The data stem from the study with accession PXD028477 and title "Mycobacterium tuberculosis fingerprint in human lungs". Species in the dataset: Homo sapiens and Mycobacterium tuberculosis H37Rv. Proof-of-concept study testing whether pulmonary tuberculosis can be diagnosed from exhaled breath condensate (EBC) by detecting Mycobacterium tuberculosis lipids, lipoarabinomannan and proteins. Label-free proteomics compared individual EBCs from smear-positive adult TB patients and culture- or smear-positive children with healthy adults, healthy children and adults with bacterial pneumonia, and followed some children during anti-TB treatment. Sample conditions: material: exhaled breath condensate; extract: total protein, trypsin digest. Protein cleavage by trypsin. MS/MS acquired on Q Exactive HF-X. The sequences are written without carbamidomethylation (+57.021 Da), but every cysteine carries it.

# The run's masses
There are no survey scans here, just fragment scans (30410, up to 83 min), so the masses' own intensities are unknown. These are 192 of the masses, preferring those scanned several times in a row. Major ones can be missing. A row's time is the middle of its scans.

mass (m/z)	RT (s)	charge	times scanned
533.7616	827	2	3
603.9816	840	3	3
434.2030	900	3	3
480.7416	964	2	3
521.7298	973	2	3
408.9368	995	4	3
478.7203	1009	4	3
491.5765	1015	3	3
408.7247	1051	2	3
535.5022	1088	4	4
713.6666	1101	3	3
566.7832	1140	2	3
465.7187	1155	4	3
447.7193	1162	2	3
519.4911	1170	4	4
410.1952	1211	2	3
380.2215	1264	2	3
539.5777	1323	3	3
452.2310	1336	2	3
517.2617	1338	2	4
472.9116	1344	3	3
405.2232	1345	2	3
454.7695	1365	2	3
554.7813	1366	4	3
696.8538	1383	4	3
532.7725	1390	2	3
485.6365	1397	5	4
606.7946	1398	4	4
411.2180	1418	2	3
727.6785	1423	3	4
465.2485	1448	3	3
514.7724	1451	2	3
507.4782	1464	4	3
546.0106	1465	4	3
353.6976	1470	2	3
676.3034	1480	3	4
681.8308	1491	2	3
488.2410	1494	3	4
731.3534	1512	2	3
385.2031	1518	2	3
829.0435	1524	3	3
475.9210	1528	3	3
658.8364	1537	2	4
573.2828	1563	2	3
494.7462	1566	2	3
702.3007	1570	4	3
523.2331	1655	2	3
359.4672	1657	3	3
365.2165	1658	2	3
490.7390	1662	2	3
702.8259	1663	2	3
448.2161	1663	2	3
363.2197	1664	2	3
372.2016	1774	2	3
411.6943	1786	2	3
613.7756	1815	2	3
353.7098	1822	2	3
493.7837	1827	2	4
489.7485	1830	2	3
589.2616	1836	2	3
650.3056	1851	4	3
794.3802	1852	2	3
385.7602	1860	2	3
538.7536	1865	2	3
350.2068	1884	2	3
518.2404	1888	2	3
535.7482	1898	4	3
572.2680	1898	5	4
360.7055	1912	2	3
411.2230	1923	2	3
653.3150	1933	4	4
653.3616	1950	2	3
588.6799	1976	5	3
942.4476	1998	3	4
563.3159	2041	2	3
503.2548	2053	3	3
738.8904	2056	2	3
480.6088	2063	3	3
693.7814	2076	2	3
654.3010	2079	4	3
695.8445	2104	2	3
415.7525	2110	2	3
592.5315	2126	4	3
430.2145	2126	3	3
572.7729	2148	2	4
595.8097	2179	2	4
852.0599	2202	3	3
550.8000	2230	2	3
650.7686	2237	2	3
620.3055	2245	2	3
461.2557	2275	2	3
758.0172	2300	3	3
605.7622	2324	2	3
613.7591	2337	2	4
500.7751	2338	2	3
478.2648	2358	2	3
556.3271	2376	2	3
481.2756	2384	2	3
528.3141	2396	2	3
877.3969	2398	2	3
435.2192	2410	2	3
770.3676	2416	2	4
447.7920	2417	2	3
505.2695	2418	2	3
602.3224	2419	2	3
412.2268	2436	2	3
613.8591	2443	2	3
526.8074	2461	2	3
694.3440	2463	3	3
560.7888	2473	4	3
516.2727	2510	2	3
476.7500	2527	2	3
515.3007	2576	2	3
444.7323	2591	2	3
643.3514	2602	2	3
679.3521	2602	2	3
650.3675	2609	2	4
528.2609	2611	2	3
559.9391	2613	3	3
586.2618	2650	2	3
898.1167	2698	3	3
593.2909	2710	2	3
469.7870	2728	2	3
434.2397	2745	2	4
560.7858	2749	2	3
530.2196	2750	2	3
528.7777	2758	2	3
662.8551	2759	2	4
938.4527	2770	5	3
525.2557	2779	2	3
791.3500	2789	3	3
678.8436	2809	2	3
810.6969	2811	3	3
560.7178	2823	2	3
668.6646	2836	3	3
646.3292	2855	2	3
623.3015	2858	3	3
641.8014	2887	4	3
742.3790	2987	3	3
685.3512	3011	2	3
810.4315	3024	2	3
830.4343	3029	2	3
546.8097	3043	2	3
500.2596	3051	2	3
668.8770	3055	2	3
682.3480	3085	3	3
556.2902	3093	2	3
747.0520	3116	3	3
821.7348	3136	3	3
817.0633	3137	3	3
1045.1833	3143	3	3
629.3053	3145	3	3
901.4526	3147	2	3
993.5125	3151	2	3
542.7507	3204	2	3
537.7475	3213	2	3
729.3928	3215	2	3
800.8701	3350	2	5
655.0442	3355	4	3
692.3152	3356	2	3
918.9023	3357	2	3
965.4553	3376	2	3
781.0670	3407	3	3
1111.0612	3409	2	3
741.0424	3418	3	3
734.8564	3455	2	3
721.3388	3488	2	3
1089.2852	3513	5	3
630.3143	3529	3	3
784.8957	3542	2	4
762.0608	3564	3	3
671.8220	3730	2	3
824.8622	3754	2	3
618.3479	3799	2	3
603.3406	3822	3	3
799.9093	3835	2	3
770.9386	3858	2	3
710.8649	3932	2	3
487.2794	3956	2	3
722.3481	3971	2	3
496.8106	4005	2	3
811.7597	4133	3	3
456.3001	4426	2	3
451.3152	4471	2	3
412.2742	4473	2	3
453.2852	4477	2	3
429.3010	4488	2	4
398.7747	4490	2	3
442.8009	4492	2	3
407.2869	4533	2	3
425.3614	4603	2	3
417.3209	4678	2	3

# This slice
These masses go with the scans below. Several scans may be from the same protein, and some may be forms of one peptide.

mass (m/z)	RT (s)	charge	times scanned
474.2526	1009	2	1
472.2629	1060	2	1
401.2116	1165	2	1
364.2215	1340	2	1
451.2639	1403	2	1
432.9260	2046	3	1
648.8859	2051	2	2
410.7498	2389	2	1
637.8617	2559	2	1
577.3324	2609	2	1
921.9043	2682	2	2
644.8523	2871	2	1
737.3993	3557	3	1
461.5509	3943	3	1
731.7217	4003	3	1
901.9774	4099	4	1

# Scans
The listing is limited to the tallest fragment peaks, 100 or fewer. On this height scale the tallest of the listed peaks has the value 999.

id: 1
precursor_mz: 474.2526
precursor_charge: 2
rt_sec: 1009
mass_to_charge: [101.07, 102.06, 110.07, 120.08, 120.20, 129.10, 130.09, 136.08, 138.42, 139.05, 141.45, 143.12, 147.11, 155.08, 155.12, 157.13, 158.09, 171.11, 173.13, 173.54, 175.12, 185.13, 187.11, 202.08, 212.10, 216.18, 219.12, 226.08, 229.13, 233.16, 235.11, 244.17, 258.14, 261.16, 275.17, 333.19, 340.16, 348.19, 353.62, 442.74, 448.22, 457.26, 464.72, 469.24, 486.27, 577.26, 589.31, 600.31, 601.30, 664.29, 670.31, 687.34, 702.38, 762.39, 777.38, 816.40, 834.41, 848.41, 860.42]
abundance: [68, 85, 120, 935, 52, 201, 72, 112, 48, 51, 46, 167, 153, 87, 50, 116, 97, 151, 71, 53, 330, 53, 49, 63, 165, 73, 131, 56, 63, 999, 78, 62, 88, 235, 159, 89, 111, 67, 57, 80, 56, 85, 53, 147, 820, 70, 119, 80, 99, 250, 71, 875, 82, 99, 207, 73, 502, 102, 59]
Proposed peptides: {"IFSNPNQK": "secure, 99%"}
Source protein: Phosphate import ATP-binding protein PstB 1 (pstB1, P9WQL1)
Assigned peaks:
m/z 147.11: y(1)
m/z 275.17: y(2)
m/z 486.27: y(4)
m/z 600.31: y(5)
m/z 687.34: y(6)
m/z 834.41: y(7)
m/z 261.16: b(2)
m/z 348.19: b(3)
m/z 129.10: y(1)-H2O
m/z 130.09: y(1)-NH3
m/z 258.14: y(2)-NH3
m/z 469.24: y(4)-NH3
m/z 670.31: y(6)-NH3
m/z 816.40: y(7)-H2O
m/z 233.16: a(2)
m/z 202.08: int SN
m/z 212.10: int NP
m/z 235.11: int FS
m/z 340.16: int PNQ
m/z 101.07: imm(Q)
m/z 120.08: imm(F)

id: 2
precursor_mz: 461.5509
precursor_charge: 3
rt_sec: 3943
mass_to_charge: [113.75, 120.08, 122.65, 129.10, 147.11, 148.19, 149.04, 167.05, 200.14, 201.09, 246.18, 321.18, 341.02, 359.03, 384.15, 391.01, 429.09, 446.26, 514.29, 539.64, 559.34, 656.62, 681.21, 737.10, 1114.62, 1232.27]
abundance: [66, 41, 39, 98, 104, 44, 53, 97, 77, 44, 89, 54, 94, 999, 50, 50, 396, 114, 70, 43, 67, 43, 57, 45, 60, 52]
Proposed peptides: no peptide assigned

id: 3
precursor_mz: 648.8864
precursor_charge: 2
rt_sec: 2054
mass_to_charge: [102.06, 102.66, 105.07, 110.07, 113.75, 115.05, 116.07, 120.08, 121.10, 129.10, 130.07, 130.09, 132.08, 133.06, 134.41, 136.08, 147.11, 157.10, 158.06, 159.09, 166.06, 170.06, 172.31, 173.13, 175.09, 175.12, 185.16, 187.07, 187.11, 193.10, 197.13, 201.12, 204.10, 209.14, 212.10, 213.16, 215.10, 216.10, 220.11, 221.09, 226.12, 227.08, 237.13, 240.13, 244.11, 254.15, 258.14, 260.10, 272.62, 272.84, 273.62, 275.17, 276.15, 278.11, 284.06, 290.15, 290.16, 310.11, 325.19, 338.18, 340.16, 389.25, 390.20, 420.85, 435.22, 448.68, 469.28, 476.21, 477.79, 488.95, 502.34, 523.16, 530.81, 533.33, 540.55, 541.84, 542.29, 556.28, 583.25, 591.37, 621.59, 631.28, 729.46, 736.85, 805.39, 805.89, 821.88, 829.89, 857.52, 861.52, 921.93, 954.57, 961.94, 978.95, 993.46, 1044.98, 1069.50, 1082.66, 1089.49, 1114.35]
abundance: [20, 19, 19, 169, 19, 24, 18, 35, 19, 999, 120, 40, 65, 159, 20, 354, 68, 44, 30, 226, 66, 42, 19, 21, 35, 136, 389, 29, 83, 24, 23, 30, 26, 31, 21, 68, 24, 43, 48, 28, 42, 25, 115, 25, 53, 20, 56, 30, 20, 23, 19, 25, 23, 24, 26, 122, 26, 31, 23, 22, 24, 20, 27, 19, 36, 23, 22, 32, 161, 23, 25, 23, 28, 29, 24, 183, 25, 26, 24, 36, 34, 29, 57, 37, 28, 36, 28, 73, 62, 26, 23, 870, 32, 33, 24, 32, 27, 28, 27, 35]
Proposed peptides: {"DVKPQNILITR": "secure, 99%"}
Source protein: Serine/threonine-protein kinase PknH (pknH, P9WI71)
Assigned peaks:
m/z 175.12: y(1)
m/z 389.25: y(3)
m/z 502.34: y(4)
m/z 729.46: y(6)
m/z 857.52: y(7)
m/z 954.57: y(8)
m/z 477.79: y(8)++
m/z 1082.66: y(9)
m/z 541.84: y(9)++
m/z 591.37: y(10)++
m/z 215.10: b(2)
m/z 469.28: y(8)-NH3++
m/z 533.33: y(9)-NH3++
m/z 325.19: b(3)-H2O
m/z 187.11: a(2)
m/z 340.16: int PQN

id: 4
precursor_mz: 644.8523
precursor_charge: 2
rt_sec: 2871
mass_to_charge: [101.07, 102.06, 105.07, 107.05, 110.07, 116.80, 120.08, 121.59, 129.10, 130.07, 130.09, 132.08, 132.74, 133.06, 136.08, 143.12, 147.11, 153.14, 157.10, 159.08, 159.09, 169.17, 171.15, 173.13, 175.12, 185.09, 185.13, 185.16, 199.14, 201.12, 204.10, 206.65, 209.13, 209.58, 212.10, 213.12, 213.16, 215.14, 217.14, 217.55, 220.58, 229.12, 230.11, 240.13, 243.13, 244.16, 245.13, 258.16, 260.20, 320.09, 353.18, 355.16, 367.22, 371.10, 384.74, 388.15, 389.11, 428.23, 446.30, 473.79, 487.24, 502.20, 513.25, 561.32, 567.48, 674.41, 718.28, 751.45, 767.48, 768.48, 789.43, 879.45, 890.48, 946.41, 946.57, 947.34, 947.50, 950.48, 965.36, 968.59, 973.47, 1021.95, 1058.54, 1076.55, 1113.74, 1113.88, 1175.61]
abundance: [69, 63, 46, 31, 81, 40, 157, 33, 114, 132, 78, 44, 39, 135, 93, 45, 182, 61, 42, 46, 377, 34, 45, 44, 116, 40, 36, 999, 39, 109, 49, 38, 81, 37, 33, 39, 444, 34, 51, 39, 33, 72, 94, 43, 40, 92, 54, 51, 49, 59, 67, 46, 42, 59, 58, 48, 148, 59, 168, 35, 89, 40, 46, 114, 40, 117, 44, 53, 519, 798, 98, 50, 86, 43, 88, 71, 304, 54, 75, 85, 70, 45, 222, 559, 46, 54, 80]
Proposed peptides: {"LVEGTDLDSVLK": "secure, 99%"}
Source protein: Serine/threonine-protein kinase PknH (pknH, P9WI71)
Assigned peaks:
m/z 147.11: y(1)
m/z 260.20: y(2)
m/z 446.30: y(4)
m/z 561.32: y(5)
m/z 674.41: y(6)
m/z 789.43: y(7)
m/z 890.48: y(8)
m/z 947.50: y(9)
m/z 1076.55: y(10)
m/z 1175.61: y(11)
m/z 213.16: b(2)
m/z 129.10: y(1)-H2O
m/z 130.09: y(1)-NH3
m/z 1058.54: y(10)-H2O
m/z 185.16: a(2)
m/z 102.06: imm(E)

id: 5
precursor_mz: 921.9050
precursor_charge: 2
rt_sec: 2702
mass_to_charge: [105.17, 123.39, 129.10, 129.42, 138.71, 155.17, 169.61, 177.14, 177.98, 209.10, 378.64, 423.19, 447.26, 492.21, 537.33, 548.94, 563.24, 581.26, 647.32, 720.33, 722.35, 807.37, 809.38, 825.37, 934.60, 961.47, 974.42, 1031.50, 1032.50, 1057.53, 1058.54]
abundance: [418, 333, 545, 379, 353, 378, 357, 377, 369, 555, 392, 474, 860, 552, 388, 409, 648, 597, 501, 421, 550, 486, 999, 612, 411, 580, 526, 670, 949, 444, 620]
Proposed peptides: no reliable match

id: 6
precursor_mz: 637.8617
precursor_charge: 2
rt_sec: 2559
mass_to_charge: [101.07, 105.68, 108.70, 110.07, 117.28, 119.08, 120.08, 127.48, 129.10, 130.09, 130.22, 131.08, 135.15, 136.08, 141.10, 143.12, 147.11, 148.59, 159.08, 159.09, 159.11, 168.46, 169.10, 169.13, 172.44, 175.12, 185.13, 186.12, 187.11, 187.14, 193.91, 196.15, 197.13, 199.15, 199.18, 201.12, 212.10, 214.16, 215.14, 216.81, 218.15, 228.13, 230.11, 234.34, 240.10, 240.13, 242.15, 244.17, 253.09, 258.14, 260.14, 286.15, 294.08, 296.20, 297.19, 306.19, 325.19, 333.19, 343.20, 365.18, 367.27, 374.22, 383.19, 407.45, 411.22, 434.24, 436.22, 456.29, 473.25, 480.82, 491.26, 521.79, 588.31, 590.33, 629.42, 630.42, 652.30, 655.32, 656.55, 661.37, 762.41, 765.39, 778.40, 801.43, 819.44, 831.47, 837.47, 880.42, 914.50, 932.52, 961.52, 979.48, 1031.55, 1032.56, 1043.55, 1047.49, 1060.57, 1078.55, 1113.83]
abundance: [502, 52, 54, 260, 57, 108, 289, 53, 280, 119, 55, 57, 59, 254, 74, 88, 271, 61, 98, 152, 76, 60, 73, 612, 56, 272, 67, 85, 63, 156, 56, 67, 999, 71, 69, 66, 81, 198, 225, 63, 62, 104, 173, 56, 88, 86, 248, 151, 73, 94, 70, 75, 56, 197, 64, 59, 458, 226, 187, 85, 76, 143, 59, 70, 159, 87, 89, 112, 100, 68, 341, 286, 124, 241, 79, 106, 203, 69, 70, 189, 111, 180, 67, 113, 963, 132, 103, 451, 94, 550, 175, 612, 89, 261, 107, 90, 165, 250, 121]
Proposed peptides: {"LTQLGTAVGTWK": "secure, 99%"}
Source protein: Serine/threonine-protein kinase PknH (pknH, P9WI71)
Assigned peaks:
m/z 147.11: y(1)
m/z 333.19: y(2)
m/z 434.24: y(3)
m/z 491.26: y(4)
m/z 590.33: y(5)
m/z 661.37: y(6)
m/z 762.41: y(7)
m/z 819.44: y(8)
m/z 932.52: y(9)
m/z 1060.57: y(10)
m/z 215.14: b(2)
m/z 343.20: b(3)
m/z 456.29: b(4)
m/z 129.10: y(1)-H2O
m/z 130.09: y(1)-NH3
m/z 473.25: y(4)-H2O
m/z 801.43: y(8)-H2O
m/z 914.50: y(9)-H2O
m/z 1043.55: y(10)-NH3
m/z 521.79: y(10)-H2O++
m/z 197.13: b(2)-H2O
m/z 325.19: b(3)-H2O
m/z 187.14: a(2)
m/z 212.10: int GTA-H2O
m/z 228.13: int AVG
m/z 230.11: int GTA
m/z 240.13: int VGT-H2O
m/z 258.14: int VGT
m/z 101.07: imm(Q)
m/z 159.09: imm(W)

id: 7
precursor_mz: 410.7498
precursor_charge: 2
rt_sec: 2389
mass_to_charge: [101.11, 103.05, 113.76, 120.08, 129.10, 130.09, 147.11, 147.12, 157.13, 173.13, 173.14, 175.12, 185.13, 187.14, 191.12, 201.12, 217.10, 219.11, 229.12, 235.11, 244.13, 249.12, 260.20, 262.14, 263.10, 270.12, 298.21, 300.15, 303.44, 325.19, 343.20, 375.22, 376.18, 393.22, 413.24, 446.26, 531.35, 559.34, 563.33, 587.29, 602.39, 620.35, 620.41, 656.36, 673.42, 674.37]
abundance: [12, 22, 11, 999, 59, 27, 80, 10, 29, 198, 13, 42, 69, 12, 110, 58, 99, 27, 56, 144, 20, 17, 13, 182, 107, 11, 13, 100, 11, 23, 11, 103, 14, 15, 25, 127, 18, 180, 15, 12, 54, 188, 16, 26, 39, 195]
Proposed peptides: {"FAAASLLK": "probable, 85%"}
Source protein: NADPH-ferredoxin reductase FprA (fprA, P9WIQ3)
Assigned peaks:
m/z 147.11: y(1)
m/z 260.20: y(2)
m/z 531.35: y(5)
m/z 602.39: y(6)
m/z 673.42: y(7)
m/z 219.11: b(2)
m/z 129.10: y(1)-H2O
m/z 130.09: y(1)-NH3
m/z 191.12: a(2)
m/z 343.20: int AASL
m/z 101.11: imm(K)
m/z 120.08: imm(F)

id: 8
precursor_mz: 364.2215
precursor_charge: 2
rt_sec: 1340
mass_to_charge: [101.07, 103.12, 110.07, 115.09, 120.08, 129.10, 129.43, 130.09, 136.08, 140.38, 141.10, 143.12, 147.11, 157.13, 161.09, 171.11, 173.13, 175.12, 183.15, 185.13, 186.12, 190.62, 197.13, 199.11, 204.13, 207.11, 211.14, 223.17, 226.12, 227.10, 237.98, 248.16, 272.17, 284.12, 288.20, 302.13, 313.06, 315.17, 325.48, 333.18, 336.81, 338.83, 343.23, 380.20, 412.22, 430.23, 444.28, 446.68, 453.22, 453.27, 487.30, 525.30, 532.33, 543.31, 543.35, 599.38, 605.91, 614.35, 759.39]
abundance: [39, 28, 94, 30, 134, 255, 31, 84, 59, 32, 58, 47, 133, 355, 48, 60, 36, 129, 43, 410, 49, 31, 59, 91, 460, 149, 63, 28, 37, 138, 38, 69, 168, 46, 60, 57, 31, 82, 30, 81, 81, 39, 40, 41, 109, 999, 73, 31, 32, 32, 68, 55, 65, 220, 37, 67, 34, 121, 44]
Proposed peptides: {"LAIPEGK": "secure, 98%"}
Source protein: Apolipoprotein B-100 (APOB, P04114, Homo sapiens)
Assigned peaks:
m/z 147.11: y(1)
m/z 204.13: y(2)
m/z 333.18: y(3)
m/z 430.23: y(4)
m/z 543.31: y(5)
m/z 614.35: y(6)
m/z 185.13: b(2)
m/z 129.10: y(1)-H2O
m/z 130.09: y(1)-NH3
m/z 186.12: y(2)-H2O
m/z 315.17: y(3)-H2O
m/z 412.22: y(4)-H2O
m/z 525.30: y(5)-H2O
m/z 157.13: a(2)
m/z 183.15: int IP-CO
m/z 199.11: int PE-CO
m/z 211.14: int IP
m/z 227.10: int PE
m/z 284.12: int PEG

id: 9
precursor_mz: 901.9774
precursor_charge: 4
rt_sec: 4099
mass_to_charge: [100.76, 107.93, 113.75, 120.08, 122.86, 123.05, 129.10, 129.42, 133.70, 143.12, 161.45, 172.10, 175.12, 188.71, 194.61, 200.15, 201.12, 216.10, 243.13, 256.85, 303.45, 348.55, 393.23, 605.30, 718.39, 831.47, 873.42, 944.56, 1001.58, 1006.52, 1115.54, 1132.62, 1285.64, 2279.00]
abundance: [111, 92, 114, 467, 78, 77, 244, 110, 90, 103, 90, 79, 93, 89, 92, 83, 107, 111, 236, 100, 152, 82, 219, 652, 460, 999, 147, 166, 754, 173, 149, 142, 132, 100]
Proposed peptides: {"LEVANM[Oxidation]QAELVAKPSVSVEFVTNMGIIIPDFAR": "probable, 90%"}
Source protein: Apolipoprotein B-100 (APOB, P04114, Homo sapiens)
Assigned peaks:
m/z 175.12: y(1)
m/z 393.23: y(3)
m/z 605.30: y(5)
m/z 718.39: y(6)
m/z 831.47: y(7)
m/z 944.56: y(8)
m/z 1001.58: y(9)
m/z 1132.62: y(10)
m/z 243.13: b(2)
m/z 873.42: b(8)
m/z 1115.54: b(10)
m/z 1285.64: b(12)
m/z 1006.52: b(19)++
m/z 201.12: int VT
m/z 216.10: int TN
m/z 120.08: imm(F)

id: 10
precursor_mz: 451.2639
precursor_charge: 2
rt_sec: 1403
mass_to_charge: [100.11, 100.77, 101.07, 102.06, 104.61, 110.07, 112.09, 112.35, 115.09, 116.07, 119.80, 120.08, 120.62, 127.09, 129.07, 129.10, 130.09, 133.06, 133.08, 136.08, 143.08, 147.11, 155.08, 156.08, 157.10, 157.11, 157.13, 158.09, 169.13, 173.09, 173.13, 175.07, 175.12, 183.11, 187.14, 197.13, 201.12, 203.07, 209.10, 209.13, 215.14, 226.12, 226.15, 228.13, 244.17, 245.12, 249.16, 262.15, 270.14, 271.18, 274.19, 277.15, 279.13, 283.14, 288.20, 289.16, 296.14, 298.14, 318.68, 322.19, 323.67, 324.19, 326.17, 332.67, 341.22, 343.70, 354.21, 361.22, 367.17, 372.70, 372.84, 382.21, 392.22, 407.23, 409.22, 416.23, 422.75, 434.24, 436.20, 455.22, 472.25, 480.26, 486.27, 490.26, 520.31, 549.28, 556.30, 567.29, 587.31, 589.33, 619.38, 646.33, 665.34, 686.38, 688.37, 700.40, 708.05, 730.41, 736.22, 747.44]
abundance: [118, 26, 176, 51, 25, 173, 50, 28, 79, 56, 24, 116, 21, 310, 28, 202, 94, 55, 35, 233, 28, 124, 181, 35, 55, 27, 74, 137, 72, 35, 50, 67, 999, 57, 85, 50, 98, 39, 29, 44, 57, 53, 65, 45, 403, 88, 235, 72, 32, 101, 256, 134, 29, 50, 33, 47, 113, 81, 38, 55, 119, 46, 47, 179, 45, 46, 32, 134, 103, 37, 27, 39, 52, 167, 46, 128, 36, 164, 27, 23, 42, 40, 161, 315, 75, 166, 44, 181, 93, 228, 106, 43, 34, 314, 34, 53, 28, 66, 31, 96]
Proposed peptides: {"GPQVIYPK": "probable, 90%"}
Source protein: tRNA (adenine(58)-N(1))-methyltransferase TrmI (trmI, P9WFZ1)
Assigned peaks:
m/z 147.11: y(1)
m/z 244.17: y(2)
m/z 407.23: y(3)
m/z 520.31: y(4)
m/z 619.38: y(5)
m/z 747.44: y(6)
m/z 422.75: y(7)++
m/z 155.08: b(2)
m/z 283.14: b(3)
m/z 382.21: b(4)
m/z 129.10: y(1)-H2O
m/z 130.09: y(1)-NH3
m/z 226.15: y(2)-H2O
m/z 730.41: y(6)-NH3
m/z 127.09: a(2)
m/z 354.21: a(4)
m/z 341.22: int QVI
m/z 101.07: imm(Q)
m/z 136.08: imm(Y)
Another precursor seems to contribute: ASHALSPPVEVSR, 3+, precursor 450.58. Ions: y(1) 175.12, y(2) 262.15, b(3) 296.14, y(3) 361.22, b(4) 367.17, b(5) 480.26, y(4) 490.26, b(6) 567.29, y(5) 589.33, y(6) 686.38

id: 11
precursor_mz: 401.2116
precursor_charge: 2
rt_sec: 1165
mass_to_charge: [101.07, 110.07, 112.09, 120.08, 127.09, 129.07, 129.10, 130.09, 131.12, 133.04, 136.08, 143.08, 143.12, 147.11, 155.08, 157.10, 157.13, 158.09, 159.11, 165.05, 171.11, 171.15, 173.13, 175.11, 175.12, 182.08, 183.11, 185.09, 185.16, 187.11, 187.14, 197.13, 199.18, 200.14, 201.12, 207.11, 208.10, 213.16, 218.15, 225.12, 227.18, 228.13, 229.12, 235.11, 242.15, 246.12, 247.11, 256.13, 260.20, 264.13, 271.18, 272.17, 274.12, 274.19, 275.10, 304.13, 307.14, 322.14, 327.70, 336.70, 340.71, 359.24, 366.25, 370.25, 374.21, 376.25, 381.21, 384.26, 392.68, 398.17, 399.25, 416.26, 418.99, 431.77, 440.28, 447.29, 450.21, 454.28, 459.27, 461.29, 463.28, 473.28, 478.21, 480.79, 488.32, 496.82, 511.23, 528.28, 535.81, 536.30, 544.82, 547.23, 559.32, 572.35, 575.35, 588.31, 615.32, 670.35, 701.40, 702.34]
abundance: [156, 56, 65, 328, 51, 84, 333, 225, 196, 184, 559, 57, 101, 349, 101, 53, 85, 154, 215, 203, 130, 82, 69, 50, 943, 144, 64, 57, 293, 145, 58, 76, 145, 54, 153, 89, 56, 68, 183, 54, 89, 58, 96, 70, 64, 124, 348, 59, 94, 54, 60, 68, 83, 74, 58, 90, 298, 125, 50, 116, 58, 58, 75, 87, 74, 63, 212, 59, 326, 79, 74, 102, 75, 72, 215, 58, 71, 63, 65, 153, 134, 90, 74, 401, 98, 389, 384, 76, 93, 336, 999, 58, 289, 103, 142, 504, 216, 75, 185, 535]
Proposed peptides: {"VSSFYAK": "probable, 95%"}
Source protein: Apolipoprotein B-100 (APOB, P04114, Homo sapiens)
Assigned peaks:
m/z 147.11: y(1)
m/z 218.15: y(2)
m/z 381.21: y(3)
m/z 528.28: y(4)
m/z 615.32: y(5)
m/z 702.34: y(6)
m/z 187.11: b(2)
m/z 129.10: y(1)-H2O
m/z 130.09: y(1)-NH3
m/z 200.14: y(2)-H2O
m/z 201.12: y(2)-NH3
m/z 256.13: b(3)-H2O
m/z 159.11: a(2)
m/z 304.13: int SSF-H2O
m/z 322.14: int SSF
m/z 398.17: int SFY
m/z 120.08: imm(F)
m/z 136.08: imm(Y)

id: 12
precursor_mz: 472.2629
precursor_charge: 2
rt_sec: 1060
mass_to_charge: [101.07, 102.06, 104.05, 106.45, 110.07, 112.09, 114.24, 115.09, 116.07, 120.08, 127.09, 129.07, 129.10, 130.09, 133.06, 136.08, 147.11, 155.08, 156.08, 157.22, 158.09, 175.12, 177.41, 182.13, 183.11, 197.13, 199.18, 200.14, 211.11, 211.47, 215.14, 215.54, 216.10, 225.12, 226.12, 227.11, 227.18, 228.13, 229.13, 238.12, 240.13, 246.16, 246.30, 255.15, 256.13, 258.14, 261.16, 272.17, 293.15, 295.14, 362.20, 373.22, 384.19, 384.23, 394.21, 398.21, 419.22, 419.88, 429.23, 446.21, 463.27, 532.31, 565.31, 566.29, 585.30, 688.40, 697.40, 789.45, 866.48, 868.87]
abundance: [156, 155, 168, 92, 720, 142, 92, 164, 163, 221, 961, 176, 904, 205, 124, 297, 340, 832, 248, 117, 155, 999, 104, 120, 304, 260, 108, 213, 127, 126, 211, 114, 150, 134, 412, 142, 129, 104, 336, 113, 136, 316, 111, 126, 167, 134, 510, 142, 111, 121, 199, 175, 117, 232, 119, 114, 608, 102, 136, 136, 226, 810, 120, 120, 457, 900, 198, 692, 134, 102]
Proposed peptides: {"GPTGVIGTNK": "secure, 99%"}
Source protein: NADPH-ferredoxin reductase FprA (fprA, P9WIQ3)
Assigned peaks:
m/z 147.11: y(1)
m/z 261.16: y(2)
m/z 362.20: y(3)
m/z 419.22: y(4)
m/z 532.31: y(5)
m/z 688.40: y(7)
m/z 789.45: y(8)
m/z 155.08: b(2)
m/z 256.13: b(3)
m/z 129.10: y(1)-H2O
m/z 130.09: y(1)-NH3
m/z 258.14: y(5)-NH3++
m/z 238.12: b(3)-H2O
m/z 295.14: b(4)-H2O
m/z 394.21: b(5)-H2O
m/z 127.09: a(2)
m/z 228.13: a(3)

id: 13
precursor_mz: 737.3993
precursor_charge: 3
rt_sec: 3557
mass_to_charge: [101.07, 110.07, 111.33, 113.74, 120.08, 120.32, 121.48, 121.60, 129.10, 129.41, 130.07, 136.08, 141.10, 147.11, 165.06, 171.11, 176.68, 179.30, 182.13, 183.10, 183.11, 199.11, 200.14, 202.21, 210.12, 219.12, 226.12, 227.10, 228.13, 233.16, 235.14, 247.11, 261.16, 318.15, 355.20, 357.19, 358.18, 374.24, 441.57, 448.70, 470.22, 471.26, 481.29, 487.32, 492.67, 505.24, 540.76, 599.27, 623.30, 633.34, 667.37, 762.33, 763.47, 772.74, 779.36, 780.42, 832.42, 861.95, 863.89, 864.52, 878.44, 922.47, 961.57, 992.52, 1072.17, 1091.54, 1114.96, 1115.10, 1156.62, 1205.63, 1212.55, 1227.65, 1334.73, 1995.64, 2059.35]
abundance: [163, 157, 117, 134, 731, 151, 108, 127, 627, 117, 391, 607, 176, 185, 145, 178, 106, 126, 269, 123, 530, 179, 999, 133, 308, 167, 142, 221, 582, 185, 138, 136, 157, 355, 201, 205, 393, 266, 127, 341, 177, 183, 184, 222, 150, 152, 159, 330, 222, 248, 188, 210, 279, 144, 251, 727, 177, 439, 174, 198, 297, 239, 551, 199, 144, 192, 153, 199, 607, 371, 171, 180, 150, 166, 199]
Proposed peptides: {"QVFLYPEKDEPTYILNIK": "secure, 99%"}
Source protein: Apolipoprotein B-100 (APOB, P04114, Homo sapiens)
Assigned peaks:
m/z 147.11: y(1)
m/z 374.24: y(3)
m/z 487.32: y(4)
m/z 763.47: y(6)
m/z 864.52: y(7)
m/z 961.57: y(8)
m/z 481.29: y(8)++
m/z 1205.63: y(10)
m/z 667.37: y(11)++
m/z 780.42: y(13)++
m/z 861.95: y(14)++
m/z 228.13: b(2)
m/z 129.10: y(1)-H2O
m/z 210.12: b(2)-H2O
m/z 357.19: b(3)-H2O
m/z 358.18: b(3)-NH3
m/z 471.26: b(4)-NH3
m/z 633.34: b(5)-H2O
m/z 101.07: a(1)
m/z 200.14: a(2)
m/z 171.11: int PT-CO
m/z 199.11: int PT
m/z 227.10: int PE
m/z 233.16: int FL-CO
m/z 261.16: int FL
m/z 355.20: int PEK
m/z 470.22: int PEKD
m/z 599.27: int PEKDE
m/z 120.08: imm(F)
m/z 136.08: imm(Y)

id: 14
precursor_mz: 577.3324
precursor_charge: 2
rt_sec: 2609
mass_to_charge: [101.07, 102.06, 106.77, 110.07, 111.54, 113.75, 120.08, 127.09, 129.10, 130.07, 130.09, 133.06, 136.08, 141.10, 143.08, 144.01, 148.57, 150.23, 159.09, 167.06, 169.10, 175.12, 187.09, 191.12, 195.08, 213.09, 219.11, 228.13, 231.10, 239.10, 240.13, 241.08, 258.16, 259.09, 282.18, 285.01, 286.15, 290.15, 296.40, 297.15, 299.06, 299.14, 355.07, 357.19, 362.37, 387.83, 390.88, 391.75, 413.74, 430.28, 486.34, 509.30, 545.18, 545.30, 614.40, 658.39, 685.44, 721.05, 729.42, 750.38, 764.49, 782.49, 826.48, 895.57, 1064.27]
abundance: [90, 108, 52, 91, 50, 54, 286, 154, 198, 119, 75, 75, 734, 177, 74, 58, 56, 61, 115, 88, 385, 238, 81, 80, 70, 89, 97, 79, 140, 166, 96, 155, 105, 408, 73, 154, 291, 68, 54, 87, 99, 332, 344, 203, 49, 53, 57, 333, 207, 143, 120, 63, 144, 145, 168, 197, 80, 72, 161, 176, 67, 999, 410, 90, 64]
Proposed peptides: {"EELPAQLVVR": "secure, 99%"}
Source protein: NADPH-ferredoxin reductase FprA (fprA, P9WIQ3)
Assigned peaks:
m/z 175.12: y(1)
m/z 486.34: y(4)
m/z 614.40: y(5)
m/z 685.44: y(6)
m/z 782.49: y(7)
m/z 391.75: y(7)++
m/z 895.57: y(8)
m/z 259.09: b(2)
m/z 241.08: b(2)-H2O
m/z 102.06: a(1)
m/z 231.10: a(2)
m/z 282.18: int LPA
m/z 297.15: int PAQ
m/z 509.30: int PAQLV
m/z 101.07: imm(Q)

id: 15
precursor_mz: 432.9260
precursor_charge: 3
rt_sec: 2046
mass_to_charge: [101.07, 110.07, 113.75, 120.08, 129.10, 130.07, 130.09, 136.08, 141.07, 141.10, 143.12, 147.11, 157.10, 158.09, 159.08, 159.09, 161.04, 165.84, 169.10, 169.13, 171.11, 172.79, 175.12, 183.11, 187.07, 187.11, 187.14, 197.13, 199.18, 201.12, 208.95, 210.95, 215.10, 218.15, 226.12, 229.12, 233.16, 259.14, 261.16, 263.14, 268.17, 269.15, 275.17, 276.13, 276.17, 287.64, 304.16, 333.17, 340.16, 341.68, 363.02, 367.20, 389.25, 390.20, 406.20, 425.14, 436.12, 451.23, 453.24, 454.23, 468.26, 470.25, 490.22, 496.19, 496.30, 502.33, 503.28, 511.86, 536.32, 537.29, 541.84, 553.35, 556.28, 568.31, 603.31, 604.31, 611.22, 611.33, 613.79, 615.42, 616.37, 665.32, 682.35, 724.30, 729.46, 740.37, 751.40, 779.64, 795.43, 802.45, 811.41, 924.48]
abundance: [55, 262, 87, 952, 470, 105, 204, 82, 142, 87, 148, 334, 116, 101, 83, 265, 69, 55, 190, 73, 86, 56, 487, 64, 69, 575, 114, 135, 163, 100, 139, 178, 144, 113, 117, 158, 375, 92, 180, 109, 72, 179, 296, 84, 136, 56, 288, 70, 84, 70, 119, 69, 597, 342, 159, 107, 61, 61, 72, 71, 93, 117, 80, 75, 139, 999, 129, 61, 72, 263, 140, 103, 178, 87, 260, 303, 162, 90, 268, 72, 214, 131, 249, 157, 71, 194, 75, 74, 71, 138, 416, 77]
The same neutral mass as scan 3, in a different charge state and at about the same time. Shared peaks include that scan's b(2), y(1), y(3), y(4), y(6) and y(9)++.
Proposed peptides: {"DVKPQNILITR": "secure, 99%"}
Source protein: Serine/threonine-protein kinase PknH (pknH, P9WI71)
Assigned peaks:
m/z 175.12: y(1)
m/z 276.17: y(2)
m/z 389.25: y(3)
m/z 502.33: y(4)
m/z 615.42: y(5)
m/z 729.46: y(6)
m/z 541.84: y(9)++
m/z 215.10: b(2)
m/z 568.31: b(5)
m/z 682.35: b(6)
m/z 341.68: b(6)++
m/z 795.43: b(7)
m/z 158.09: y(1)-NH3
m/z 259.14: y(2)-NH3
m/z 665.32: b(6)-NH3
m/z 333.17: b(6)-NH3++
m/z 187.11: a(2)
m/z 340.16: int PQN
m/z 453.24: int PQNI
m/z 468.26: int KPQN
m/z 101.07: imm(Q)
Another precursor seems to contribute: VGAFLAEDHALR, 3+, precursor 433.57. Ions: b(2) 157.10, y(4) 496.30, y(5) 611.33, y(6) 740.37, y(7) 811.41

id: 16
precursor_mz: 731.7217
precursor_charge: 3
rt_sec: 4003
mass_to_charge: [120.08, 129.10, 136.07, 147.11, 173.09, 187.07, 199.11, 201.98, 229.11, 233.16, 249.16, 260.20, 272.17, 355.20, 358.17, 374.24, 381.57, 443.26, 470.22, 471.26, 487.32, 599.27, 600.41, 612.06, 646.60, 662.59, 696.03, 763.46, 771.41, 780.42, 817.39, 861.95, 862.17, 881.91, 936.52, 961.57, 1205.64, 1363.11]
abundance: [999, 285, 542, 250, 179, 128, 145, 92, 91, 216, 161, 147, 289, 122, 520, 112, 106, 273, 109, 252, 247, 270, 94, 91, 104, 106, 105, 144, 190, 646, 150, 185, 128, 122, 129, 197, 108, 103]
Relative to scan 13, this peptide measures about 17.03 Da lighter. The peaks in common include scan 13's y(1), y(3), y(4), y(6), y(8), y(10), y(13)++ and y(14)++.
Proposed peptides: {"[Gln->pyro-Glu]-QVFLYPEKDEPTYILNIK": "secure, 99%"}
Source protein: Apolipoprotein B-100 (APOB, P04114, Homo sapiens)
Assigned peaks:
m/z 147.11: y(1)
m/z 260.20: y(2)
m/z 374.24: y(3)
m/z 487.32: y(4)
m/z 600.41: y(5)
m/z 763.46: y(6)
m/z 961.57: y(8)
m/z 1205.64: y(10)
m/z 780.42: y(13)++
m/z 861.95: y(14)++
m/z 358.17: b(3)
m/z 471.26: b(4)
m/z 129.10: y(1)-H2O
m/z 771.41: y(13)-H2O++
m/z 443.26: a(4)
m/z 199.11: int PT
m/z 355.20: int PEK
m/z 470.22: int PEKD
m/z 599.27: int PEKDE
m/z 120.08: imm(F)
m/z 136.07: imm(Y)

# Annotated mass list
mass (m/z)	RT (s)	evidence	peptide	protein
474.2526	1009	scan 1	IFSNPNQK	pstB1
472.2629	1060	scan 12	GPTGVIGTNK	fprA
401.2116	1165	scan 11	VSSFYAK	APOB
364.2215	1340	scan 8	LAIPEGK	APOB
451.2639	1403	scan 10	GPQVIYPK	trmI
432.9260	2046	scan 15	DVKPQNILITR	pknH
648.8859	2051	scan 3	DVKPQNILITR	pknH
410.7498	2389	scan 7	FAAASLLK	fprA
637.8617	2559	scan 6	LTQLGTAVGTWK	pknH
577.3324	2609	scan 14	EELPAQLVVR	fprA
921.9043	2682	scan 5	unlabelled	-
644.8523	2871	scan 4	LVEGTDLDSVLK	pknH
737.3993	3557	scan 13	QVFLYPEKDEPTYILNIK	APOB
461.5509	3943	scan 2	unlabelled	-
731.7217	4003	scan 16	[Gln->pyro-Glu]-QVFLYPEKDEPTYILNIK	APOB
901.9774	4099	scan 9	LEVANM[Oxidation]QAELVAKPSVSVEFVTNMGIIIPDFAR	APOB

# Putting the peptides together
- Scans 3, 4, 6 and 15: 3 peptides of Serine/threonine-protein kinase PknH (pknH, P9WI71). These scans cover residues 95-106, 139-149 and 169-180 of its 626 residues.
- Scans 7, 12 and 14: 3 peptides of NADPH-ferredoxin reductase FprA (fprA, P9WIQ3). These scans cover residues 17-24, 311-320 and 363-372 of its 456 residues.
- Scans 8, 9, 11, 13 and 16: 4 peptides of Apolipoprotein B-100 (APOB, P04114, Homo sapiens). These scans cover residues 133-157, 864-896 and 1492-1498 of its 4563 residues.